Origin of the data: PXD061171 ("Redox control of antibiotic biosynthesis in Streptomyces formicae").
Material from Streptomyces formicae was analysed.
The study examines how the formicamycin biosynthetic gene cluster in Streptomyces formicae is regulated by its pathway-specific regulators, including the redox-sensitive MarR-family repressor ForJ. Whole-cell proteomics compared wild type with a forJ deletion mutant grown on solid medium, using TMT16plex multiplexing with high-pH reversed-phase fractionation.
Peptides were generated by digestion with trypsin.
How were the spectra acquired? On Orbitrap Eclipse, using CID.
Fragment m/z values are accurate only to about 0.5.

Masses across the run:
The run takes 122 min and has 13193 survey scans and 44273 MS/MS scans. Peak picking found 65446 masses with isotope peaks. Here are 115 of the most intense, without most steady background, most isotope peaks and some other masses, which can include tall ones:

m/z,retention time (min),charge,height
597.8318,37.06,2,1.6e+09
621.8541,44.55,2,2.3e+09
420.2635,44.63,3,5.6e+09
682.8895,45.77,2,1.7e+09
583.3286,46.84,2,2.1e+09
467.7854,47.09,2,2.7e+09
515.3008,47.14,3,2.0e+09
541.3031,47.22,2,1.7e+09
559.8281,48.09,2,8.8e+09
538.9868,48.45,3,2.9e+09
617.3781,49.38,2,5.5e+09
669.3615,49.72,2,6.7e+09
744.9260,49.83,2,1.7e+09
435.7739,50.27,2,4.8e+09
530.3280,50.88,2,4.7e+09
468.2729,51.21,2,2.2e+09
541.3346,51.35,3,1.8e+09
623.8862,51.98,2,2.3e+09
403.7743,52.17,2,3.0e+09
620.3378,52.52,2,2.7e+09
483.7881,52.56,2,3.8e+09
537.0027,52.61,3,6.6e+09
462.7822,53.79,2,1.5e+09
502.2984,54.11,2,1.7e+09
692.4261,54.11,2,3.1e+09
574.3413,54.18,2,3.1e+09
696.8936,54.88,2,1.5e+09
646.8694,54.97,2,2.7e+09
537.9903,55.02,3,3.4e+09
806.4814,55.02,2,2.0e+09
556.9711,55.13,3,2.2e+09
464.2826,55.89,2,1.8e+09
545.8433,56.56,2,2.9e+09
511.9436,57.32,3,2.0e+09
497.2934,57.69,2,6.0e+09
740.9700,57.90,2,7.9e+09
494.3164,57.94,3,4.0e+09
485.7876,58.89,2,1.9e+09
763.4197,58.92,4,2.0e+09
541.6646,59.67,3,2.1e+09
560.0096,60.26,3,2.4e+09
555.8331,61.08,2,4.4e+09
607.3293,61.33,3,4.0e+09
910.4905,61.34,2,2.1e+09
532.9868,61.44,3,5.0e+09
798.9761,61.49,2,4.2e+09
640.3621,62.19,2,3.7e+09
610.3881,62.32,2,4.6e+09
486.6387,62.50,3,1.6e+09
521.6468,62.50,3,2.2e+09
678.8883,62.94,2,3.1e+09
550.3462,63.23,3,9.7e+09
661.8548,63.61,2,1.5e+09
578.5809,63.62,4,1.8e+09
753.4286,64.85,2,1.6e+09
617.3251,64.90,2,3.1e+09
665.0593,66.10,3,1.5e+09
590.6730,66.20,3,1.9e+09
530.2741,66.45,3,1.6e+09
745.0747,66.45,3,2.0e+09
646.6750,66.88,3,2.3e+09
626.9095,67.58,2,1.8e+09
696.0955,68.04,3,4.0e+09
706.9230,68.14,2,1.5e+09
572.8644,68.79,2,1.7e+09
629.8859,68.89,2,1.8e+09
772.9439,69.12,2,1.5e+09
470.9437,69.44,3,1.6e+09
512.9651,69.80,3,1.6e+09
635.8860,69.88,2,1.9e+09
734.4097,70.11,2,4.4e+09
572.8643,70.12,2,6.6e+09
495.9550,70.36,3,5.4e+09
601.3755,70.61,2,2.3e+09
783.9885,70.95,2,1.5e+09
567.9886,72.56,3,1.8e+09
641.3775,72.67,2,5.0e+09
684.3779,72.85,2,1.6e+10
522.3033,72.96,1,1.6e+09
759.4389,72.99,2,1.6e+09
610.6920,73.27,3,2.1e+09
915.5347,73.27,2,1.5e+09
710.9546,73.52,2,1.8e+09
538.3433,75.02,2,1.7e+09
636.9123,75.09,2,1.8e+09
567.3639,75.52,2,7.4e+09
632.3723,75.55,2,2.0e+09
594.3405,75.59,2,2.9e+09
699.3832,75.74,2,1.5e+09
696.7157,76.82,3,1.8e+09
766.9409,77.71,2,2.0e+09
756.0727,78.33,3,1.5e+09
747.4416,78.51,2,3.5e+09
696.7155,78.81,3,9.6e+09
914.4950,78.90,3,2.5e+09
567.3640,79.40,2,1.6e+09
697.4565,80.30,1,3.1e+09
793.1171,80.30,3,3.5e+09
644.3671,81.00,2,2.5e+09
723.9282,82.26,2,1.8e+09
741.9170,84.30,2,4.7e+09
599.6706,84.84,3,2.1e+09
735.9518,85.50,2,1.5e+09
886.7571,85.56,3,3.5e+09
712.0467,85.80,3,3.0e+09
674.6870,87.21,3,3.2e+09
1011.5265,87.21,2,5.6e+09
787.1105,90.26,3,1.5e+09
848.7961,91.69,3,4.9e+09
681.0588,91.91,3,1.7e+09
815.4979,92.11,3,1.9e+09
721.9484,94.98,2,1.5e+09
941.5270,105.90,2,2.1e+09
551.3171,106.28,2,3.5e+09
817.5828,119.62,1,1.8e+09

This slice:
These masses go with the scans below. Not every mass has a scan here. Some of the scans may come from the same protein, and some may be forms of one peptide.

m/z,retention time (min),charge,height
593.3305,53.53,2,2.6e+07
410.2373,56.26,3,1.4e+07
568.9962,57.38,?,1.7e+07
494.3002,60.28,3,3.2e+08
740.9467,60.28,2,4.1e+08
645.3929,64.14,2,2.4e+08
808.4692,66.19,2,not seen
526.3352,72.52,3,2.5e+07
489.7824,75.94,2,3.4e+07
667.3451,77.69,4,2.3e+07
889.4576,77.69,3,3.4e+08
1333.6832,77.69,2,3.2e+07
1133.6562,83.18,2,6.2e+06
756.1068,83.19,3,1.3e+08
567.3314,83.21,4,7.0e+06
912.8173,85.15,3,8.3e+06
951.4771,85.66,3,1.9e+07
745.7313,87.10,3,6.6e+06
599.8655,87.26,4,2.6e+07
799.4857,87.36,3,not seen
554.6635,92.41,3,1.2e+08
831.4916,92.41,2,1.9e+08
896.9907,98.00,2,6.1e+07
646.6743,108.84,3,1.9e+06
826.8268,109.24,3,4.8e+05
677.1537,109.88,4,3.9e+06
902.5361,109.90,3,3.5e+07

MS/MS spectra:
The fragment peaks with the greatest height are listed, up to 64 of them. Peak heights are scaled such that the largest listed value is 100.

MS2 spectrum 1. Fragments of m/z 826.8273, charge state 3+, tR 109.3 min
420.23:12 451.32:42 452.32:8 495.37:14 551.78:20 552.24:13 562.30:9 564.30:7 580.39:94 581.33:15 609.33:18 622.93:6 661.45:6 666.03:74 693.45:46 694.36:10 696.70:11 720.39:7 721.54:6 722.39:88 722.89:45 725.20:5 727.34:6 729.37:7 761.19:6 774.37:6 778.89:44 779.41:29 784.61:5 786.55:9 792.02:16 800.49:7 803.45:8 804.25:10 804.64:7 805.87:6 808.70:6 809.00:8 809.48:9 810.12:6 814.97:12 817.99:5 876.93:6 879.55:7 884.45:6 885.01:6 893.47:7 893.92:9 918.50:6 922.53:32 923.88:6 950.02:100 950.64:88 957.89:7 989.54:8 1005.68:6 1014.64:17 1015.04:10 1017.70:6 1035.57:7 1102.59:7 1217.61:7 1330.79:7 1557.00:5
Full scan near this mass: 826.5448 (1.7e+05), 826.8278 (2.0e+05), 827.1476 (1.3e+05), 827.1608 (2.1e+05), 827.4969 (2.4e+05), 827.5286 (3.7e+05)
What each peak is:
y1 +K(tmtpro)	451.32
y2 +E	580.39
y3 +I	693.45
y5 +TQ	922.53
y6 +L	1035.57
b4	720.39
b6 +VV	918.50
b7 +A	989.54
b7^2	495.37
b8 +L	1102.59
b8^2	551.78
b9 +D	1217.61
b9^2	609.33
b10 +L	1330.79
b10^2	666.03
b11^2 +L	722.39
b12 +L	1557.00
b12^2	778.89
b14^2 +TQ	893.92
b15^2 +I	950.02
b16^2 +E	1014.64
y2-H2O	562.30
y4-H2O	803.45
y6-H2O	1017.70
b16-H2O^2	1005.68
a3	564.30
y1+i	452.32
y2+i	581.33
y3+i	694.36
Proposed peptide: (tmtpro)-TADQVVALDLLLTQIEK(tmtpro)
Estimated confidence: 0.99
Protein: L-malyl-CoA/beta-methylmalyl-CoA lyase, actinobacterial type (KY5_6785c, A0A291QK24)

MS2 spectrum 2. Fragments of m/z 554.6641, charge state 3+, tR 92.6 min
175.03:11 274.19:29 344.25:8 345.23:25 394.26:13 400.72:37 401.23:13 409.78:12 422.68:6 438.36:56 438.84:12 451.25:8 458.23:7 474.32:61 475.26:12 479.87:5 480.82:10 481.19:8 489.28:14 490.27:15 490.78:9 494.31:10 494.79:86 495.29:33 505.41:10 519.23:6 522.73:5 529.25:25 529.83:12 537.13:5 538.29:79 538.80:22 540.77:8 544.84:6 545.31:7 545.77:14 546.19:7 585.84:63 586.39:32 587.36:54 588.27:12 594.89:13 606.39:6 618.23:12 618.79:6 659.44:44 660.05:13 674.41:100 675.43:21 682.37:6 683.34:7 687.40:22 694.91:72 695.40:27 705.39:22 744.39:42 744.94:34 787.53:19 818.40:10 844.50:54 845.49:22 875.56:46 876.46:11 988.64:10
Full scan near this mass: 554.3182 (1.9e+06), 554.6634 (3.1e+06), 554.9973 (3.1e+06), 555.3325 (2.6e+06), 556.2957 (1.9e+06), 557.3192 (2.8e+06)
What each peak is:
y1 +R	175.03
y2 +V	274.19
y3 +A	345.23
y4 +E	474.32
y5 +L	587.36
y6 +S	674.41
y7 +I	787.53
y7^2	394.26
y8 +G	844.50
y8^2	422.68
y10^2 +SL	522.73
b2 +(tmtpro)-AL	489.28
b4 +ES	705.39
b5 +L	818.40
b6 +G	875.56
b6^2	438.36
b7 +I	988.64
b7^2	494.79
b8^2 +S	538.29
b9^2 +L	594.89
b10^2 +E	659.44
b11^2 +A	694.91
b12^2 +V	744.39
b4-H2O	687.40
b9-H2O^2	585.84
y4+i	475.26
y5+i	588.27
y6+i	675.43
y8+i	845.49
b6+i	876.46
Proposed peptide: (tmtpro)-ALESLGISLEAVR
Estimated confidence: 0.99
Protein: ATP-dependent Clp protease, ATP-binding subunit ClpC (KY5_4488, A0A291QDC0)

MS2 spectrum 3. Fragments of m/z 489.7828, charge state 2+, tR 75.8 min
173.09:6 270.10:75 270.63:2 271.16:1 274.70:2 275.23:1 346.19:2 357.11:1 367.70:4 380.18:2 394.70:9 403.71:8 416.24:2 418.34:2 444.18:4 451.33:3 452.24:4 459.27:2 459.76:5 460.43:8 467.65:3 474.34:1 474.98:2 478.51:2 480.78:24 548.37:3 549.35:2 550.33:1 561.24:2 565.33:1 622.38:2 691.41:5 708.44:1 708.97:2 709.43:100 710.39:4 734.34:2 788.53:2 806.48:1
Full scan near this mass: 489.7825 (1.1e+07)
What each peak is:
y2 +PG	173.09
y3 +P	270.10
b1 +(tmtpro)-L	418.34
b4 +FGS	709.43
b5 +P	806.48
b2-NH3	548.37
b4-H2O	691.41
precursor-H2O^2	480.78
b4+i	710.39
Proposed peptide: (tmtpro)-LFGSPPG
Estimated confidence: 0.99
Protein: ATP-dependent Clp protease, ATP-binding subunit ClpC (KY5_4488, A0A291QDC0)

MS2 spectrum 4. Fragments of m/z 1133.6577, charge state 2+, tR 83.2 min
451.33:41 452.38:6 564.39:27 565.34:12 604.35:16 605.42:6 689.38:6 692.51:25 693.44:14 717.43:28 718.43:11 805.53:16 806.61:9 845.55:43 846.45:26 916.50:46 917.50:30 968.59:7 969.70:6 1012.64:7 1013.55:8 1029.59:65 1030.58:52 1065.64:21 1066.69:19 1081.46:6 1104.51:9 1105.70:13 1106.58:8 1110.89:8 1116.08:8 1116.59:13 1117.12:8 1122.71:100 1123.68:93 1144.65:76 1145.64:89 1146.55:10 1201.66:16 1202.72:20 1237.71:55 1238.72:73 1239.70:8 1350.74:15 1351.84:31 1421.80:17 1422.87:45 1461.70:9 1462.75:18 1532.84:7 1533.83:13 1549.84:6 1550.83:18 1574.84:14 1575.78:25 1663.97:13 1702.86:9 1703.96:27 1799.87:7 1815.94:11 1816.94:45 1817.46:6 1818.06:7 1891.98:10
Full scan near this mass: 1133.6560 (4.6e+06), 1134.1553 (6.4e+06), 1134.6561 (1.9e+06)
What each peak is:
y1 +K(tmtpro)	451.33
y2 +I	564.39
y3 +Q	692.51
y4 +L	805.53
y5 +Y	968.59
y6 +P	1065.64
y7 +G	1122.71
y8 +D	1237.71
y9 +I	1350.74
y10 +A	1421.80
y11 +Q	1549.84
b3 +(tmtpro)-ANN	604.35
b4 +L	717.43
b5 +Q	845.55
b6 +A	916.50
b7 +I	1029.59
b8 +D	1144.65
b9 +G	1201.66
b11 +PY	1461.70
b12 +L	1574.84
b13 +Q	1702.86
b14 +I	1815.94
y7-NH3	1105.70
y11-NH3	1532.84
b7-NH3	1012.64
a4	689.38
a8	1116.59
y1+i	452.38
y2+i	565.34
b3+i	605.42
y3+i	693.44
b4+i	718.43
y4+i	806.61
b5+i	846.45
b6+i	917.50
b7+i	1030.58
y7-NH3+i	1106.58
Proposed peptide: (tmtpro)-ANNLQAIDGPYLQIK(tmtpro)
Estimated confidence: 0.99
Protein: L-malyl-CoA/beta-methylmalyl-CoA lyase, actinobacterial type (KY5_6785c, A0A291QK24)

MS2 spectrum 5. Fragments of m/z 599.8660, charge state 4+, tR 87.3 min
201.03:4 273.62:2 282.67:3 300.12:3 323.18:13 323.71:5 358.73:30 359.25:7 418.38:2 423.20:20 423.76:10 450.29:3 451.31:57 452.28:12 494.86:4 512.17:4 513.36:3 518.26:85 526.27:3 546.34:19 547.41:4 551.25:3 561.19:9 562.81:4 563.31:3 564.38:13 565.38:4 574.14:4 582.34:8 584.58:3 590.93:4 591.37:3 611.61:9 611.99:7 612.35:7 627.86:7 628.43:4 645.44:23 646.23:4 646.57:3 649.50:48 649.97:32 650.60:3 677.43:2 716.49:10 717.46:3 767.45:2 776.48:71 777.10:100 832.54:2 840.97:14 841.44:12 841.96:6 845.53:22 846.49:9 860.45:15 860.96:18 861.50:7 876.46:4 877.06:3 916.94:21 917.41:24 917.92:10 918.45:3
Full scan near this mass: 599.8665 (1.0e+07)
What each peak is:
y1 +K(tmtpro)	451.31
y2 +L	564.38
y2^2	282.67
y3 +I	677.43
y8^2	627.86
y11^2 +PSL	776.48
y12^2 +E	840.97
y12^3	561.19
b1 +(tmtpro)-I	418.38
b2 +Q	546.34
b3 +V	645.44
b3^2	323.18
b4 +A	716.49
b4^2	358.73
b5 +E	845.53
b13^2	860.96
b14^2 +I	916.94
y11^3 or a2	518.26
y1+i	452.28
y2+i	565.38
b4+i	717.46
b5+i	846.49
Proposed peptide: (tmtpro)-IQVAEPSLPHTIEILK(tmtpro)
Estimated confidence: 0.99
Protein: ATP-dependent Clp protease, ATP-binding subunit ClpC (KY5_4488, A0A291QDC0)

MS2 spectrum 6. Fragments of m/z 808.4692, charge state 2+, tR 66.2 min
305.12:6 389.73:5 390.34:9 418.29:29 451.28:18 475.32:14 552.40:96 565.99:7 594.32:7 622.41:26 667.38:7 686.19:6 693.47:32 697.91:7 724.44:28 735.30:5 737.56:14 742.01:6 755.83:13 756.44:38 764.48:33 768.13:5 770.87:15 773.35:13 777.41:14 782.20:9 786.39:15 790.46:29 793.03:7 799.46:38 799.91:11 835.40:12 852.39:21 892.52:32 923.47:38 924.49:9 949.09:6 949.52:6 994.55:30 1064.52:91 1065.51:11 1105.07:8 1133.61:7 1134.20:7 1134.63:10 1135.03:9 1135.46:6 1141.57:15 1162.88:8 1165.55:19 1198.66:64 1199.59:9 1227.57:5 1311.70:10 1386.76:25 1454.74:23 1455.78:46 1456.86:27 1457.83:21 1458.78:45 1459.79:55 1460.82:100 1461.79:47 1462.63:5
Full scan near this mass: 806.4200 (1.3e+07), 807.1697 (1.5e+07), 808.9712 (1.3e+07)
What each peak is:
y1 +K(tmtpro)	451.28
y2 +T	552.40
y3 +D	667.38
y4 +G	724.44
y5 +Q	852.39
y6 +A	923.47
y7 +A	994.55
y8 +F	1141.57
y9 +G	1198.66
b1 +(tmtpro)-L	418.29
b2 +G	475.32
b3 +F	622.41
b4 +A	693.47
b5 +A	764.48
b6 +Q	892.52
b7 +G	949.52
b8 +D	1064.52
b9 +T	1165.55
y5-NH3	835.40
a1	390.34
a3	594.32
precursor-H2O^2	799.46
y6+i	924.49
b8+i	1065.51
y9+i	1199.59
Proposed peptide: (tmtpro)-LGFAAQGDTK(tmtpro)
Estimated confidence: 0.99
Protein: ATP-dependent Clp protease, ATP-binding subunit ClpC (KY5_4488, A0A291QDC0)

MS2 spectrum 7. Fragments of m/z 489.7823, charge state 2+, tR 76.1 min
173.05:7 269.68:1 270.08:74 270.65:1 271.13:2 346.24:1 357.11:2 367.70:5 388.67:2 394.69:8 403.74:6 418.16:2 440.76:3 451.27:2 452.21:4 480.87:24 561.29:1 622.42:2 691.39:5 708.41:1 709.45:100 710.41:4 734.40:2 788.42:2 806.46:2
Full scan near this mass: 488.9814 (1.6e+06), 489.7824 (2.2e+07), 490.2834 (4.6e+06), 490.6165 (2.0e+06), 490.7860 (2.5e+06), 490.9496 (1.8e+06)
The same precursor as scan 3 and at about the same time. Shared peaks include scan 3's b1, b4, b5, y2 and y3.
What each peak is:
y2 +PG	173.05
y3 +P	270.08
y4 +S	357.11
b1 +(tmtpro)-L	418.16
b4 +FGS	709.45
b5 +P	806.46
b4-H2O	691.39
b5-H2O	788.42
precursor-H2O^2	480.87
b4+i	710.41
Proposed peptide: (tmtpro)-LFGSPPG
Estimated confidence: 0.98
Protein: ATP-dependent Clp protease, ATP-binding subunit ClpC (KY5_4488, A0A291QDC0)

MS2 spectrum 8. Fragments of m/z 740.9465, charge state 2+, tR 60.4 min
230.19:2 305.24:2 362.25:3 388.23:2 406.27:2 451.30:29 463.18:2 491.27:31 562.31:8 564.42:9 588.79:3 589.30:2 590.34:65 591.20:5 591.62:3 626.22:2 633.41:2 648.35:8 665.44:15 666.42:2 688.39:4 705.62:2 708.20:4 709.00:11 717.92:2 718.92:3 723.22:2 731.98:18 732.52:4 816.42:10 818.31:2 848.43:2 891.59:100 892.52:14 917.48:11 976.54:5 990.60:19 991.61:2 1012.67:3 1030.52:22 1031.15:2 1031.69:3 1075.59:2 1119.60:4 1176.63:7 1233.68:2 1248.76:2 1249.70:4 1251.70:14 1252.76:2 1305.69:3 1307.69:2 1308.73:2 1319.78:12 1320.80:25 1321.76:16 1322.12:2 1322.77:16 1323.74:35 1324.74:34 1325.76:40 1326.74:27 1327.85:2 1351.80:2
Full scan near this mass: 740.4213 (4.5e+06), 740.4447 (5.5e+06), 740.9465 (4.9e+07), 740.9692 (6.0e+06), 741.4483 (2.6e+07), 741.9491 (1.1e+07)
What each peak is:
y1 +K(tmtpro)	451.30
y2 +L	564.42
y3 +T	665.44
y5 +PE	891.59
y6 +V	990.60
y7 +E	1119.60
b1 +(tmtpro)-G	362.25
b2 +E	491.27
b3 +V	590.34
b5 +PE	816.42
b6 +T	917.48
b7 +L	1030.52
y3-NH3	648.35
b7-H2O	1012.67
a3	562.31
precursor-H2O^2	731.98
b3+i	591.20
y3+i	666.42
y5+i	892.52
y6+i	991.61
Proposed peptide: (tmtpro)-GEVPETLK(tmtpro)
Estimated confidence: 0.99
Protein: ATP-dependent Clp protease, ATP-binding subunit ClpC (KY5_4488, A0A291QDC0)

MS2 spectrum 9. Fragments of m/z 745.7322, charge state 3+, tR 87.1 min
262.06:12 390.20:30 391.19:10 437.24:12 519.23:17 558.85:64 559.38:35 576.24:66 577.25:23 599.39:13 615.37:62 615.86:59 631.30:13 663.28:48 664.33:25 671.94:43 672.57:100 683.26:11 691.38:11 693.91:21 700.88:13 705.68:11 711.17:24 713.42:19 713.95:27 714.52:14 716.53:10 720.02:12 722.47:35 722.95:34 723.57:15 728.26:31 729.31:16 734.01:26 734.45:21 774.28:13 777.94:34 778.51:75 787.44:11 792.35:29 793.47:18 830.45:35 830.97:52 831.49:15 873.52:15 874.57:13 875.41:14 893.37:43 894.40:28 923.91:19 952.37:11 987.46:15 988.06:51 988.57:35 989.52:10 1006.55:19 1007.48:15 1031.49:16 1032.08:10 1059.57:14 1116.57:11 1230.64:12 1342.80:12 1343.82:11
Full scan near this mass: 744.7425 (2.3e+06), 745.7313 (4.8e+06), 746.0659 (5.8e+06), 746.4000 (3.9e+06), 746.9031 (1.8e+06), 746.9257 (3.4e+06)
What each peak is:
y2 +SR	262.06
y4 +GA	390.20
y5 +E	519.23
y6 +G	576.24
y7 +S	663.28
y8 +E	792.35
y9 +T	893.37
y10 +L	1006.55
b5	873.52
b6 +D	988.57
b7 +A	1059.57
b8 +G	1116.57
b8^2	558.85
b9^2 +L	615.37
b10 +L	1342.80
b10^2	671.94
b11^2 +T	722.47
b12^2 +E	787.44
b13^2 +S	830.45
b17^2	987.46
b18^2 +S	1031.49
y8-H2O	774.28
y9-H2O	875.41
b11-H2O^2	713.42
b12-H2O^2	777.94
y4+i	391.19
y6+i	577.25
y7+i	664.33
y8+i	793.47
y9+i	894.40
b6+i	989.52
y10+i	1007.48
b10+i	1343.82
Proposed peptide: (tmtpro)-VQELVDAGLLTESGEGASR
Estimated confidence: 0.99
Protein: Transcriptional regulator, ROK family protein (KY5_0960c, A0A291Q390)

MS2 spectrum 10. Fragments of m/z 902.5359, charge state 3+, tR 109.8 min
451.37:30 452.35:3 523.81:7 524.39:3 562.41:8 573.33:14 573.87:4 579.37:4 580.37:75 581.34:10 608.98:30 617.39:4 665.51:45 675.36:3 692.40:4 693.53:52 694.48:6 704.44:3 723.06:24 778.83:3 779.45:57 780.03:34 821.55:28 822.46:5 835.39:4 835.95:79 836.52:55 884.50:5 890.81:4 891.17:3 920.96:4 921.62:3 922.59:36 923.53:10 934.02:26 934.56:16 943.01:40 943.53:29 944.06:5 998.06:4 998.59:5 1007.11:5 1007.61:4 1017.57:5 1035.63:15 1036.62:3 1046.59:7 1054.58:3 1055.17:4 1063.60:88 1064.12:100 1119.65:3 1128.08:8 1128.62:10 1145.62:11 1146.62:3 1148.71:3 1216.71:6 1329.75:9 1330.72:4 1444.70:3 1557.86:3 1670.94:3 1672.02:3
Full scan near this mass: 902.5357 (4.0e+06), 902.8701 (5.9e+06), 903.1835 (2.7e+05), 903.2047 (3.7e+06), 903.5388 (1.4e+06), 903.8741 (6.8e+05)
Compared with scan 1, this peptide measures about 227.13 Da heavier. Recurring here: that scan's y1, y2, y3, y5 and y6. Shifted by that mass, divided by the ion's charge: that scan's b6 to 1145.62 (b8 here), b7 to 1216.71 (b9 here), b7^2 to 608.98 (b9^2 here), b8 to 1329.75 (b10 here), b8^2 to 665.51 (b10^2 here).
What each peak is:
y1 +K(tmtpro)	451.37
y2 +E	580.37
y3 +I	693.53
y4 +Q	821.55
y5 +T	922.59
y6 +L	1035.63
y7 +L	1148.71
b4	704.44
b7 +DQV	1046.59
b8 +V	1145.62
b8^2	573.33
b9 +A	1216.71
b9^2	608.98
b10 +L	1329.75
b10^2	665.51
b11 +D	1444.70
b11^2	723.06
b12 +L	1557.86
b12^2	779.45
b13 +L	1670.94
b13^2	835.95
b15^2 +LT	943.01
b16^2 +Q	1007.11
b17^2 +I	1064.12
b18^2 +E	1128.08
y2-H2O	562.41
y3-H2O	675.36
y6-H2O	1017.57
b15-H2O^2	934.02
b16-H2O^2	998.06
y1+i	452.35
y2+i	581.34
y3+i	694.48
y4+i	822.46
y5+i	923.53
y6+i	1036.62
b8+i	1146.62
b10+i	1330.72
b13+i	1672.02
Proposed peptide: (tmtpro)-VQTADQVVALDLLLTQIEK(tmtpro)
Estimated confidence: 0.99
Protein: L-malyl-CoA/beta-methylmalyl-CoA lyase, actinobacterial type (KY5_6785c, A0A291QK24)

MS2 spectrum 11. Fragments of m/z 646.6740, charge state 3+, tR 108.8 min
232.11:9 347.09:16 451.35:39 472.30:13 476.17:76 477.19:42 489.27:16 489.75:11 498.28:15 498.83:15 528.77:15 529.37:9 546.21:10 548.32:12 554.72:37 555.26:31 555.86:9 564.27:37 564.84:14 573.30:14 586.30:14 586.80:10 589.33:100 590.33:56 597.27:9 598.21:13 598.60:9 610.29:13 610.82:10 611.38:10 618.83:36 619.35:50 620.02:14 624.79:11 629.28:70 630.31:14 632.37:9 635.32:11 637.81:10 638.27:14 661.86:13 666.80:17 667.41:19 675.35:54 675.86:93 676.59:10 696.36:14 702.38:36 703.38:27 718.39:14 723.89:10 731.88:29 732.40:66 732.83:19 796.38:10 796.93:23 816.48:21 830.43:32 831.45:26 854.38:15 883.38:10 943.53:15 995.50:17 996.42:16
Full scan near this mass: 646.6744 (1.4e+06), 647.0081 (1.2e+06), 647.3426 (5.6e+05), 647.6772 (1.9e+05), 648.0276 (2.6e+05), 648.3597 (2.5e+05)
What each peak is:
y2 +GR	232.11
y3 +D	347.09
y4 +E	476.17
y5 +L	589.33
y6 +I	702.38
y7 +Q	830.43
y8 +L	943.53
y8^2	472.30
y9^2 +L	528.77
y11^2 +NS	629.28
b9	995.50
b9^2	498.28
b10^2 +L	554.72
b11^2 +Q	618.83
b12^2 +I	675.86
b13^2 +L	732.40
b14^2 +E	796.93
b9-H2O^2	489.27
Proposed peptide: AHPDIFNSLLQILEDGR
Estimated confidence: 0.99
Protein: ATP-dependent Clp protease, ATP-binding subunit ClpC (KY5_4488, A0A291QDC0)

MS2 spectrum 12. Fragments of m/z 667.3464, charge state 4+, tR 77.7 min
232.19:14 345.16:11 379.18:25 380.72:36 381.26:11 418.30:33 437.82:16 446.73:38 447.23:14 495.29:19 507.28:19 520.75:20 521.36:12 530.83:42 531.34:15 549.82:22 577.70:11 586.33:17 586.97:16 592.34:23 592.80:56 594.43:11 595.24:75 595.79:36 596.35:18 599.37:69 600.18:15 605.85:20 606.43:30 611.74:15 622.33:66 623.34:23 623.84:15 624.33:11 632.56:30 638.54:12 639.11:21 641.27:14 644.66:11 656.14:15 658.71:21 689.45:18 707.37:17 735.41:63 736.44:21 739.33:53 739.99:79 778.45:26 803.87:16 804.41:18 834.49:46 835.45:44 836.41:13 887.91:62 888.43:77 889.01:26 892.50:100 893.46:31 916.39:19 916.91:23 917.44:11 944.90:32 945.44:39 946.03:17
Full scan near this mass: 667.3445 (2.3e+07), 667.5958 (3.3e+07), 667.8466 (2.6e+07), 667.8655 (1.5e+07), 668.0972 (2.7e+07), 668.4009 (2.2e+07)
What each peak is:
y2 +GR	232.19
y3 +F	379.18
y4 +Q	507.28
y5 +D	622.33
y6 +L	735.41
y7 +V	834.49
y14^2	739.33
y15^2 +E	804.41
y17^2 +PA	888.43
y18^2 +G	916.39
y19^2 +G	945.44
b3 +(tmtpro)-ETA	606.43
b4 +T	707.37
b5 +A	778.45
b7 +GG	892.50
b4-H2O	689.45
y5+i	623.34
y6+i	736.44
b7+i	893.46
Proposed peptide: (tmtpro)-ETATAGGPAEGTPSTSLVLDQFGR
Estimated confidence: 0.99
Protein: ATP-dependent Clp protease, ATP-binding subunit ClpC (KY5_4488, A0A291QDC0)

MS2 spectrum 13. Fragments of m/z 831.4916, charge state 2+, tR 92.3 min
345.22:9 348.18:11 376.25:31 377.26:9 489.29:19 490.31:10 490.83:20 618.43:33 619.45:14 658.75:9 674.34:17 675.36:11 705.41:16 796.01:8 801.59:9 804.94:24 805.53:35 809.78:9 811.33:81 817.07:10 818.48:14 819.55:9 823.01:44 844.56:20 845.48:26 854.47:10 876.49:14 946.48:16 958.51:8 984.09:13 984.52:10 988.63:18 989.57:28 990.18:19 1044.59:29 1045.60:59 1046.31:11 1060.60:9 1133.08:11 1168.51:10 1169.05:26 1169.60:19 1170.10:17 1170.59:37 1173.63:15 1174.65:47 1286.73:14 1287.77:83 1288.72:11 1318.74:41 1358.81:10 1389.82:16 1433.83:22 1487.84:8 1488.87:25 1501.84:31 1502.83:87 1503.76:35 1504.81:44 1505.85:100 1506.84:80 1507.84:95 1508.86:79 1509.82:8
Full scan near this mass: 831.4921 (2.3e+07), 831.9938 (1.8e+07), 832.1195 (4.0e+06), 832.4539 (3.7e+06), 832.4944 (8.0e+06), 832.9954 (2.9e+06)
Same neutral mass as scan 2, in a different charge state and at about the same time. The peaks in common include that scan's b2, b4, b5, b7, y3, y6 and y8.
What each peak is:
y3 +AVR	345.22
y6 +SLE	674.34
y8 +GI	844.56
y10 +SL	1044.59
y11 +E	1173.63
y12 +L	1286.73
b1 +(tmtpro)-A	376.25
b2 +L	489.29
b3 +E	618.43
b4 +S	705.41
b5 +L	818.48
b7 +GI	988.63
b12	1487.84
a1	348.18
b1+i	377.26
b3+i	619.45
b5+i	819.55
Proposed peptide: (tmtpro)-ALESLGISLEAVR
Estimated confidence: 0.90
Protein: ATP-dependent Clp protease, ATP-binding subunit ClpC (KY5_4488, A0A291QDC0)

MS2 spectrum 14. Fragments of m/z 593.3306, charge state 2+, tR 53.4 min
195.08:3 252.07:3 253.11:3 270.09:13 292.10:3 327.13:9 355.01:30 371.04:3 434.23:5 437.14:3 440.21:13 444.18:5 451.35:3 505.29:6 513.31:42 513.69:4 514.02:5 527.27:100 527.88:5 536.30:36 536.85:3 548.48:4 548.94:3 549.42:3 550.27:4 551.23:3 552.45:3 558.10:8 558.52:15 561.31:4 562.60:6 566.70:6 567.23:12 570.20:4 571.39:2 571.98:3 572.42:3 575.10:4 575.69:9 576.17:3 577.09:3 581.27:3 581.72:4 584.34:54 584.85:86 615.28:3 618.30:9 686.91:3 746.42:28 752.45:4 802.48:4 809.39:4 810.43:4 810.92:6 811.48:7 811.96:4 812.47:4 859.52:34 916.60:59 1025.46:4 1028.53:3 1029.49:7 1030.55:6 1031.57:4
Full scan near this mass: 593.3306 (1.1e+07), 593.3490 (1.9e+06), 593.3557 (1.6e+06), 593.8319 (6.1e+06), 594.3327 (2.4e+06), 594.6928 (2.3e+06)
What each peak is:
y2 +HN	270.09
y3 +G	327.13
y4 +L	440.21
y7 +ALQ	752.45
b1 +(tmtpro)-E	434.23
b2 +A	505.29
b3 +L	618.30
b4 +Q	746.42
b5 +L	859.52
b6 +G	916.60
b7^2 +H	527.27
y2-H2O	252.07
y2-NH3	253.11
y5-H2O	550.27
precursor-H2O^2	584.34
Proposed peptide: (tmtpro)-EALQLGHN
Estimated confidence: 0.99
Protein: ATP-dependent Clp protease, ATP-binding subunit ClpC (KY5_4488, A0A291QDC0)

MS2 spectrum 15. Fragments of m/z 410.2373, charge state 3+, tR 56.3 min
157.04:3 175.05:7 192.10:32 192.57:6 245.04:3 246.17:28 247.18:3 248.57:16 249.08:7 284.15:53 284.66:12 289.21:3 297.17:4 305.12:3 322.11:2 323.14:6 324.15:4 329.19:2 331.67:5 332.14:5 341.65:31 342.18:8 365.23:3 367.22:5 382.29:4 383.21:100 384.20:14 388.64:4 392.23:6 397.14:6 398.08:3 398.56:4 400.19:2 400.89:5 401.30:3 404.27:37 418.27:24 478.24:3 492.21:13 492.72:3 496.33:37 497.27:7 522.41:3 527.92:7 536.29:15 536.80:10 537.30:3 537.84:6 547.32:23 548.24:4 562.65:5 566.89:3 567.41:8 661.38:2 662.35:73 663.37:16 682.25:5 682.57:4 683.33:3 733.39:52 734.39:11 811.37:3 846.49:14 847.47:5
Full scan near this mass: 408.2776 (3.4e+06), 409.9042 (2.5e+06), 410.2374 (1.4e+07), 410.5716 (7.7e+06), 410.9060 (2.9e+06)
What each peak is:
y1 +R	175.05
y2 +A	246.17
y3 +H	383.21
y3^2	192.10
y4 +L	496.33
y4^2	248.57
y5 +A	567.41
y5^2	284.15
y6^2 +D	341.65
y7 +E	811.37
b1 +(tmtpro)-L	418.27
b2 +E	547.32
b3 +D	662.35
b4 +A	733.39
b4^2	367.22
b5 +L	846.49
b6^2 +H	492.21
b7^2 +A	527.92
y3-H2O	365.23
precursor-H2O^3	404.27
y3+i	384.20
y4+i	497.27
b2+i	548.24
b3+i	663.37
b4+i	734.39
b5+i	847.47
Proposed peptide: (tmtpro)-LEDALHAR
Estimated confidence: 0.99
Protein: a variant or close relative of ATP-dependent Clp protease, ATP-binding subunit ClpC (KY5_4488, A0A291QDC0)

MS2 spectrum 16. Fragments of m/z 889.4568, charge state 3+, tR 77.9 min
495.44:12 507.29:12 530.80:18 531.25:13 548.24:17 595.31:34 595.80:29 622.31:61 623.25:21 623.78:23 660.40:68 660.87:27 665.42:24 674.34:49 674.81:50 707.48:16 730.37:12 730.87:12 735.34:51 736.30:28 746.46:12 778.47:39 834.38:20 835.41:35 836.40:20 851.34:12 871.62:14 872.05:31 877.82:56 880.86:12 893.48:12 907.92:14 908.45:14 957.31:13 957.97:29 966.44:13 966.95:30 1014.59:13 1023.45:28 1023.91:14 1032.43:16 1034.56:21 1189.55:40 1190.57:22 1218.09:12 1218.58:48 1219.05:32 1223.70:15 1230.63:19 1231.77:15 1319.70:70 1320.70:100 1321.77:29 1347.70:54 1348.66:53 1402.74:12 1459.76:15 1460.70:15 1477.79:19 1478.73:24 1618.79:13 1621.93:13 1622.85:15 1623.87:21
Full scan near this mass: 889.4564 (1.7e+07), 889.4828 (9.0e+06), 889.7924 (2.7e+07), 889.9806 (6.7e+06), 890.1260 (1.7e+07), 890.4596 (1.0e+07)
Same neutral mass as scan 12, in a different charge state and at about the same time. Shared peaks include scan 12's b4, b5, y4, y5, y6 and y7.
What each peak is:
y4	507.29
y5 +D	622.31
y6 +L	735.34
y7 +V	834.38
y9 +SL	1034.56
y12 +PST	1319.70
y12^2	660.40
y14 +GT	1477.79
b4	707.48
b5 +A	778.47
b6 +G	835.41
b8^2 +GP	495.44
b10 +AE	1189.55
b10^2	595.31
b12 +GT	1347.70
b12^2	674.81
b18^2	966.95
b22^2	1218.58
y13-H2O	1402.74
y14-H2O	1459.76
y14-NH3	1460.70
y14-H2O^2	730.37
b12-H2O^2	665.42
y5+i	623.25
y6+i	736.30
b6+i	836.40
b10+i	1190.57
b12+i	1348.66
Proposed peptide: (tmtpro)-ETATAGGPAEGTPSTSLVLDQFGR
Estimated confidence: 0.90
Protein: ATP-dependent Clp protease, ATP-binding subunit ClpC (KY5_4488, A0A291QDC0)

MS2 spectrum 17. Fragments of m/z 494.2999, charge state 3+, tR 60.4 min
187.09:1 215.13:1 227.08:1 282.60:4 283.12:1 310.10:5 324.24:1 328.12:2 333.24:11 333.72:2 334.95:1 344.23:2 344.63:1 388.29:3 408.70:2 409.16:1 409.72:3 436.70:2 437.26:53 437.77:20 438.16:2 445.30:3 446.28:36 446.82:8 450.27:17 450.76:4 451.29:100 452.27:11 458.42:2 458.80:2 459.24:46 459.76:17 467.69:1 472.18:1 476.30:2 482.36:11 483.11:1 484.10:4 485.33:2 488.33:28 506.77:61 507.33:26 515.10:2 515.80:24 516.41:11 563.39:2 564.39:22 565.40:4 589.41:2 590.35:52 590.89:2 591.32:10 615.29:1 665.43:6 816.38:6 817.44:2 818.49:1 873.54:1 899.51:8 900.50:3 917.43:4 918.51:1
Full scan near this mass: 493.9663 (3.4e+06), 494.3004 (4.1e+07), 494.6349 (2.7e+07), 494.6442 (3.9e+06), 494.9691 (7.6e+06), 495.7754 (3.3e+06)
The same neutral mass as scan 8, at another charge and at about the same time. Recurring here: scan 8's b3, b5, b6, y1, y2 and y3.
What each peak is:
y1 +K(tmtpro)	451.29
y2 +L	564.39
y2^2	282.60
y3 +T	665.43
y3^2	333.24
y5^2 +PE	446.28
b3 +(tmtpro)-GEV	590.35
b5 +PE	816.38
b5^2	408.70
b6 +T	917.43
b6^2	459.24
b7^2 +L	515.80
y5-H2O^2	437.26
b6-H2O	899.51
b6-H2O^2	450.27
b7-H2O^2	506.77
precursor-H2O^3	488.33
y1+i	452.27
y2+i	565.40
b5+i	817.44
b6-H2O+i	900.50
b6+i	918.51
Proposed peptide: (tmtpro)-GEVPETLK(tmtpro)
Estimated confidence: 0.98
Protein: ATP-dependent Clp protease, ATP-binding subunit ClpC (KY5_4488, A0A291QDC0)

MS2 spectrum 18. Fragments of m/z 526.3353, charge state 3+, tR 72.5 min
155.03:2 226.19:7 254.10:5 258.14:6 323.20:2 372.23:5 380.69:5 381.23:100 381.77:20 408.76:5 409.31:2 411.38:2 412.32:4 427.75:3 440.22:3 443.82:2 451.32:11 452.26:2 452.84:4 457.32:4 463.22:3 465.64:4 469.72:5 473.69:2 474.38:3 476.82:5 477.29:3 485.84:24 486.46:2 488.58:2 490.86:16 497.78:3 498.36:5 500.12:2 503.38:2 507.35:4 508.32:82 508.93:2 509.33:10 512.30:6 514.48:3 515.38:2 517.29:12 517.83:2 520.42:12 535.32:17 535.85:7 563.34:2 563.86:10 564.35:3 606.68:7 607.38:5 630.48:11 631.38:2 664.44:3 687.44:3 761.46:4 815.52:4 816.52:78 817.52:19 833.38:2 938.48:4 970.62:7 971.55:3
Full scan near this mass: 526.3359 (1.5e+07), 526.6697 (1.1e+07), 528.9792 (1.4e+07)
What each peak is:
y1 +K(tmtpro)	451.32
y1^2	226.19
y2 +G	508.32
y3 +V	607.38
y4 +G	664.44
y5 +P	761.46
y5^2	381.23
y7^2 +GE	474.38
b2 +(tmtpro)-VL	517.29
b3 +I	630.48
b4 +G	687.44
b5 +E	816.52
b5^2	408.76
b6^2 +P	457.32
b7 +G	970.62
b7^2	485.84
b8^2 +V	535.32
b9^2 +G	563.86
b7-H2O^2	476.82
precursor-H2O^3	520.42
y1+i	452.26
b3+i	631.38
b5+i	817.52
b7+i	971.55
Proposed peptide: (tmtpro)-VLIGEPGVGK(tmtpro)
Estimated confidence: 0.99
Protein: ATP-dependent Clp protease, ATP-binding subunit ClpC (KY5_4488, A0A291QDC0)

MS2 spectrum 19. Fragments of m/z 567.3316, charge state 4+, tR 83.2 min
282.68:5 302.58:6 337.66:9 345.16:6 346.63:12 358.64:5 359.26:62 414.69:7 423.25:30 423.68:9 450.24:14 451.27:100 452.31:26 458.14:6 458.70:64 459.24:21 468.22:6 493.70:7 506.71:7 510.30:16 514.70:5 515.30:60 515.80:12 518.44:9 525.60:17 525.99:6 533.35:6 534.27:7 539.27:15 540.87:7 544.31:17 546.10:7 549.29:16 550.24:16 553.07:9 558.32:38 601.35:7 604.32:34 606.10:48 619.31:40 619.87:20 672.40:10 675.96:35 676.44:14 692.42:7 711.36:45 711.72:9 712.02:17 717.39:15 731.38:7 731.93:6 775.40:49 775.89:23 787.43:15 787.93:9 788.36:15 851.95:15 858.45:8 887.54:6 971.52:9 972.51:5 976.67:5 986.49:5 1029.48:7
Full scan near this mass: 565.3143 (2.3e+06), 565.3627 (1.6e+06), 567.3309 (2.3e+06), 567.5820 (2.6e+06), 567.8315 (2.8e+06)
The same neutral mass as scan 4, in a different charge state and at about the same time. Shared peaks include that scan's b3, b4, b7, y1 and y3.
What each peak is:
y1 +K(tmtpro)	451.27
y2^2 +I	282.68
y3 +Q	692.42
y3^2	346.63
y6^2 +PYL	533.35
y8^2 +DG	619.31
y9^2 +I	675.96
y10^2 +A	711.36
y11^2 +Q	775.40
b3 +(tmtpro)-ANN	604.32
b4 +L	717.39
b4^2	359.26
b7 +QAI	1029.48
b7^2	515.30
b9^2 +DG	601.35
b11^2 +PY	731.38
b12^2 +L	787.93
b13^2 +Q	851.95
y4-H2O	787.43
y1+i	452.31
Proposed peptide: (tmtpro)-ANNLQAIDGPYLQIK(tmtpro)
Estimated confidence: 0.99
Protein: L-malyl-CoA/beta-methylmalyl-CoA lyase, actinobacterial type (KY5_6785c, A0A291QK24)

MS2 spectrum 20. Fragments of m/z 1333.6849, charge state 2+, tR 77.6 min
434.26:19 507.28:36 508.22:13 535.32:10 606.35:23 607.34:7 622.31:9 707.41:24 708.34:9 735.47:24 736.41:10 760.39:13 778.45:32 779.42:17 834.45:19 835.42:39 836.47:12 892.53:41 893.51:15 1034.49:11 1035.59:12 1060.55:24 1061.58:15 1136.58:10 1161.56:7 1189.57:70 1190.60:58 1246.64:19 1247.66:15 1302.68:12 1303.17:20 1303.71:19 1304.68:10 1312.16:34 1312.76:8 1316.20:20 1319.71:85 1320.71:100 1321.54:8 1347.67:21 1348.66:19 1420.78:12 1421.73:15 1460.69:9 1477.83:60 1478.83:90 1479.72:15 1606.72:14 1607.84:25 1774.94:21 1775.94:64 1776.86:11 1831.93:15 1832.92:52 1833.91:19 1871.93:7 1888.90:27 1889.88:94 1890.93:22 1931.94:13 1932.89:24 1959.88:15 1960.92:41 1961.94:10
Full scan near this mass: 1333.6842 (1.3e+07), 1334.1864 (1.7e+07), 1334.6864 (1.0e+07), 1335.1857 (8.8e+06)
The same neutral mass as scan 12, at another charge and at about the same time. Shared peaks include scan 12's b3, b4, b5, b7, y5, y6 and y7.
What each peak is:
y5	622.31
y6 +L	735.47
y7 +V	834.45
y9 +SL	1034.49
y12 +PST	1319.71
y13 +T	1420.78
y14 +G	1477.83
y15 +E	1606.72
y17 +PA	1774.94
y18 +G	1831.93
y19 +G	1888.90
y20 +A	1959.88
b1 +(tmtpro)-E	434.26
b2 +T	535.32
b3 +A	606.35
b4 +T	707.41
b5 +A	778.45
b6 +G	835.42
b7 +G	892.53
b9 +PA	1060.55
b10 +E	1189.57
b11 +G	1246.64
b12 +T	1347.67
b17	1832.92
b18 +V	1931.94
y12-NH3	1302.68
y14-NH3	1460.69
y19-NH3	1871.93
b5-H2O	760.39
a10	1161.56
y4 or a2	507.28
b3+i	607.34
b4+i	708.34
y6+i	736.41
b5+i	779.42
b6+i	836.47
b7+i	893.51
b9+i	1061.58
b10+i	1190.60
b11+i	1247.66
b12+i	1348.66
b17+i	1833.91
Proposed peptide: (tmtpro)-ETATAGGPAEGTPSTSLVLDQFGR
Estimated confidence: 0.99
Protein: ATP-dependent Clp protease, ATP-binding subunit ClpC (KY5_4488, A0A291QDC0)

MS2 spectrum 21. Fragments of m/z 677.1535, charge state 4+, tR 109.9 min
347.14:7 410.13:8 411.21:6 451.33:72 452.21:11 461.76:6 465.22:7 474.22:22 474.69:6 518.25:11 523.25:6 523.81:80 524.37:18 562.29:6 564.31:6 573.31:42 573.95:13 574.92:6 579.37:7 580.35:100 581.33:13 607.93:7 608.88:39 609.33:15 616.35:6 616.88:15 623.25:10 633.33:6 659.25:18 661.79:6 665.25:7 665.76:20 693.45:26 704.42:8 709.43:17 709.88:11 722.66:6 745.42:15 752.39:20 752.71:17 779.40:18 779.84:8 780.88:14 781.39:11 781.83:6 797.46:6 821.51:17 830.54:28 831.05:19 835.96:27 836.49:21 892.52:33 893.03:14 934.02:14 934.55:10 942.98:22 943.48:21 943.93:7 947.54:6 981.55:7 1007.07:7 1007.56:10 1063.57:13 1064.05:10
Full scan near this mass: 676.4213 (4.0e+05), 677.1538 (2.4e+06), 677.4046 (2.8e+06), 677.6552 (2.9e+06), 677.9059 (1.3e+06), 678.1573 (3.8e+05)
Same neutral mass as scan 10, at another charge and at about the same time. The peaks in common include that scan's b12^2, b13^2, b15^2, b16^2, y1, y2, y3 and y4.
What each peak is:
y1 +K(tmtpro)	451.33
y2 +E	580.35
y3 +I	693.45
y4 +Q	821.51
y5^2 +T	461.76
y10^2	745.42
y11^2 +A	780.88
y12^2 +V	830.54
b3 +(tmtpro)-VQT	633.33
b4 +A	704.42
b6 +DQ	947.54
b7^2 +V	523.81
b8^2 +V	573.31
b9^2 +A	608.88
b10^2 +L	665.76
b12^2 +DL	779.40
b13^2 +L	835.96
b14^2 +L	892.52
b15^2 +T	942.98
b16^2 +Q	1007.56
b17^2 +I	1063.57
y2-H2O	562.29
b3-NH3	616.35
y1+i	452.21
y2+i	581.33
Proposed peptide: (tmtpro)-VQTADQVVALDLLLTQIEK(tmtpro)
Estimated confidence: 0.99
Protein: L-malyl-CoA/beta-methylmalyl-CoA lyase, actinobacterial type (KY5_6785c, A0A291QK24)

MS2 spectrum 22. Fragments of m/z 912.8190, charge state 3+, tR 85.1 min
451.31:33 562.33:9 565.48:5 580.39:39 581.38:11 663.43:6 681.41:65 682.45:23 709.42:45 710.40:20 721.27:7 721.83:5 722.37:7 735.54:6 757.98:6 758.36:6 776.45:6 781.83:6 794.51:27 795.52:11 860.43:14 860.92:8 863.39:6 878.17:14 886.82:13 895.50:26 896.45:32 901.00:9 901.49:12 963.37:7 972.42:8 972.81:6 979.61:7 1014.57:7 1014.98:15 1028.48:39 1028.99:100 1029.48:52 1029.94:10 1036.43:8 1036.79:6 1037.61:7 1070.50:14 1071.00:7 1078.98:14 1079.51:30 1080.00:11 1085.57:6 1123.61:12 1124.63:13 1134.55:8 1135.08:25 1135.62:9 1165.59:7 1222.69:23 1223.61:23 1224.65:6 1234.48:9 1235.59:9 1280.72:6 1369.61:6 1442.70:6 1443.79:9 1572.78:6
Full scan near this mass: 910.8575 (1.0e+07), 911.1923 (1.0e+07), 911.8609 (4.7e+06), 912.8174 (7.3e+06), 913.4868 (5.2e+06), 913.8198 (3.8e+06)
What each peak is:
y1 +K(tmtpro)	451.31
y2 +E	580.39
y3 +T	681.41
y4 +L	794.51
y6 +GQ	979.61
y8 +EG	1165.59
y11^2 +GYE	757.98
y16^2	1014.98
b2 +(tmtpro)-LF	565.48
b4 +GS	709.42
b8	1123.61
b9 +V	1222.69
b11 +GY	1442.70
b11^2	722.37
b17^2	1028.99
b18^2 +T	1079.51
y3-H2O	663.43
y4-H2O	776.45
b19-H2O^2	1134.55
y2-H2O or b8^2	562.33
b18-H2O^2 or b18-NH3^2	1070.50
y2+i	581.38
y3+i	682.45
b4+i	710.40
y4+i	795.52
Proposed peptide: (tmtpro)-LFGSPPGYVGYEEGGQLTEK(tmtpro)
Estimated confidence: 0.99
Protein: ATP-dependent Clp protease, ATP-binding subunit ClpC (KY5_4488, A0A291QDC0)

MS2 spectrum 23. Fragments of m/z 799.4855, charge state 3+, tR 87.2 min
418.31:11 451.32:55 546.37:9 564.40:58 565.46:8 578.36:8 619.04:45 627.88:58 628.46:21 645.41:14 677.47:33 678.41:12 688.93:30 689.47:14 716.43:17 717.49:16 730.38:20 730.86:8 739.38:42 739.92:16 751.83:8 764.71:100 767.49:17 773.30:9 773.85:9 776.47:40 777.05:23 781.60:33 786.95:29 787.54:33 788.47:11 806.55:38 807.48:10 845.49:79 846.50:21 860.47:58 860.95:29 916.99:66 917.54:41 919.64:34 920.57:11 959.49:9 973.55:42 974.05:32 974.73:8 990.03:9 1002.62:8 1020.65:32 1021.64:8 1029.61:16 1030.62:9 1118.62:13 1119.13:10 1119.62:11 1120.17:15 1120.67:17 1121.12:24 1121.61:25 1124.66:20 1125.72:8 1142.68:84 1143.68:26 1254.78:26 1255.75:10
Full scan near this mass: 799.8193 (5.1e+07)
The same neutral mass as scan 5, at another charge and at about the same time. Shared peaks include scan 5's b5, b13^2, b14^2, y1, y2, y3, y8^2 and y11^2.
What each peak is:
y1 +K(tmtpro)	451.32
y2 +L	564.40
y3 +I	677.47
y4 +E	806.55
y5 +I	919.64
y6 +T	1020.65
y8 +PH	1254.78
y8^2	627.88
y11^2 +PSL	776.47
y15^2	990.03
b1 +(tmtpro)-I	418.31
b2 +Q	546.37
b3 +V	645.41
b4 +A	716.43
b5 +E	845.49
b7 +PS	1029.61
b8 +L	1142.68
b10^2 +PH	688.93
b11^2 +T	739.38
b13^2 +IE	860.47
b14^2 +I	916.99
b15^2 +L	973.55
y6-H2O	1002.62
y11-H2O^2	767.49
b8-H2O	1124.66
b11-H2O^2	730.38
b12-H2O^2	786.95
y2+i	565.46
y3+i	678.41
y4+i	807.48
b5+i	846.50
y5+i	920.57
y6+i	1021.64
b7+i	1030.62
b8-H2O+i	1125.72
b8+i	1143.68
y8+i	1255.75
Proposed peptide: (tmtpro)-IQVAEPSLPHTIEILK(tmtpro)
Estimated confidence: 0.99
Protein: ATP-dependent Clp protease, ATP-binding subunit ClpC (KY5_4488, A0A291QDC0)

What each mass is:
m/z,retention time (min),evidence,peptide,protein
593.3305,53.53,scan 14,(tmtpro)-EALQLGHN,"ATP-dependent Clp protease, ATP-binding subunit ClpC (A0A291QDC0)"
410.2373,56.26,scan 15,(tmtpro)-LEDALHAR,"a variant or close relative of ATP-dependent Clp protease, ATP-binding subunit ClpC (A0A291QDC0)"
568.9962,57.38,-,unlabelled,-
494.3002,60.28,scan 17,(tmtpro)-GEVPETLK(tmtpro),"ATP-dependent Clp protease, ATP-binding subunit ClpC (A0A291QDC0)"
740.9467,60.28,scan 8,(tmtpro)-GEVPETLK(tmtpro),"ATP-dependent Clp protease, ATP-binding subunit ClpC (A0A291QDC0)"
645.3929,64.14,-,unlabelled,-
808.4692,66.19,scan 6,(tmtpro)-LGFAAQGDTK(tmtpro),"ATP-dependent Clp protease, ATP-binding subunit ClpC (A0A291QDC0)"
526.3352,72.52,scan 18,(tmtpro)-VLIGEPGVGK(tmtpro),"ATP-dependent Clp protease, ATP-binding subunit ClpC (A0A291QDC0)"
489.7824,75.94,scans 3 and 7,(tmtpro)-LFGSPPG,"ATP-dependent Clp protease, ATP-binding subunit ClpC (A0A291QDC0)"
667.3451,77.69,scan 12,(tmtpro)-ETATAGGPAEGTPSTSLVLDQFGR,"ATP-dependent Clp protease, ATP-binding subunit ClpC (A0A291QDC0)"
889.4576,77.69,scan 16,(tmtpro)-ETATAGGPAEGTPSTSLVLDQFGR,"ATP-dependent Clp protease, ATP-binding subunit ClpC (A0A291QDC0)"
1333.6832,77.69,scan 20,(tmtpro)-ETATAGGPAEGTPSTSLVLDQFGR,"ATP-dependent Clp protease, ATP-binding subunit ClpC (A0A291QDC0)"
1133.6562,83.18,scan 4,(tmtpro)-ANNLQAIDGPYLQIK(tmtpro),"L-malyl-CoA/beta-methylmalyl-CoA lyase, actinobacterial type (A0A291QK24)"
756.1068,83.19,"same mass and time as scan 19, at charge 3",(tmtpro)-ANNLQAIDGPYLQIK(tmtpro),"L-malyl-CoA/beta-methylmalyl-CoA lyase, actinobacterial type (A0A291QK24)"
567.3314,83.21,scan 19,(tmtpro)-ANNLQAIDGPYLQIK(tmtpro),"L-malyl-CoA/beta-methylmalyl-CoA lyase, actinobacterial type (A0A291QK24)"
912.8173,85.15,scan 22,(tmtpro)-LFGSPPGYVGYEEGGQLTEK(tmtpro),"ATP-dependent Clp protease, ATP-binding subunit ClpC (A0A291QDC0)"
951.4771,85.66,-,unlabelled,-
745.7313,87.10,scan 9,(tmtpro)-VQELVDAGLLTESGEGASR,"Transcriptional regulator, ROK family protein (A0A291Q390)"
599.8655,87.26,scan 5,(tmtpro)-IQVAEPSLPHTIEILK(tmtpro),"ATP-dependent Clp protease, ATP-binding subunit ClpC (A0A291QDC0)"
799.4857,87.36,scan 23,(tmtpro)-IQVAEPSLPHTIEILK(tmtpro),"ATP-dependent Clp protease, ATP-binding subunit ClpC (A0A291QDC0)"
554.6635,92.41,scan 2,(tmtpro)-ALESLGISLEAVR,"ATP-dependent Clp protease, ATP-binding subunit ClpC (A0A291QDC0)"
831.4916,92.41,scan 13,(tmtpro)-ALESLGISLEAVR,"ATP-dependent Clp protease, ATP-binding subunit ClpC (A0A291QDC0)"
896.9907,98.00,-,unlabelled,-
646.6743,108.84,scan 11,AHPDIFNSLLQILEDGR,"ATP-dependent Clp protease, ATP-binding subunit ClpC (A0A291QDC0)"
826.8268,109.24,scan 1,(tmtpro)-TADQVVALDLLLTQIEK(tmtpro),"L-malyl-CoA/beta-methylmalyl-CoA lyase, actinobacterial type (A0A291QK24)"
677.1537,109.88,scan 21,(tmtpro)-VQTADQVVALDLLLTQIEK(tmtpro),"L-malyl-CoA/beta-methylmalyl-CoA lyase, actinobacterial type (A0A291QK24)"
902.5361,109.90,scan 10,(tmtpro)-VQTADQVVALDLLLTQIEK(tmtpro),"L-malyl-CoA/beta-methylmalyl-CoA lyase, actinobacterial type (A0A291QK24)"

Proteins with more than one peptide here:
- Scans 1, 4, 10, 19 and 21: 3 peptides of L-malyl-CoA/beta-methylmalyl-CoA lyase, actinobacterial type (KY5_6785c, A0A291QK24). These scans cover residues 105-123 and 203-217 of its 321 residues.
- Scans 2, 3, 5, 6, 7, 8, 11, 12, 13, 14, 15, 16, 17, 18, 20, 22 and 23: 11 peptides of ATP-dependent Clp protease, ATP-binding subunit ClpC (KY5_4488, A0A291QDC0) or of its close relatives.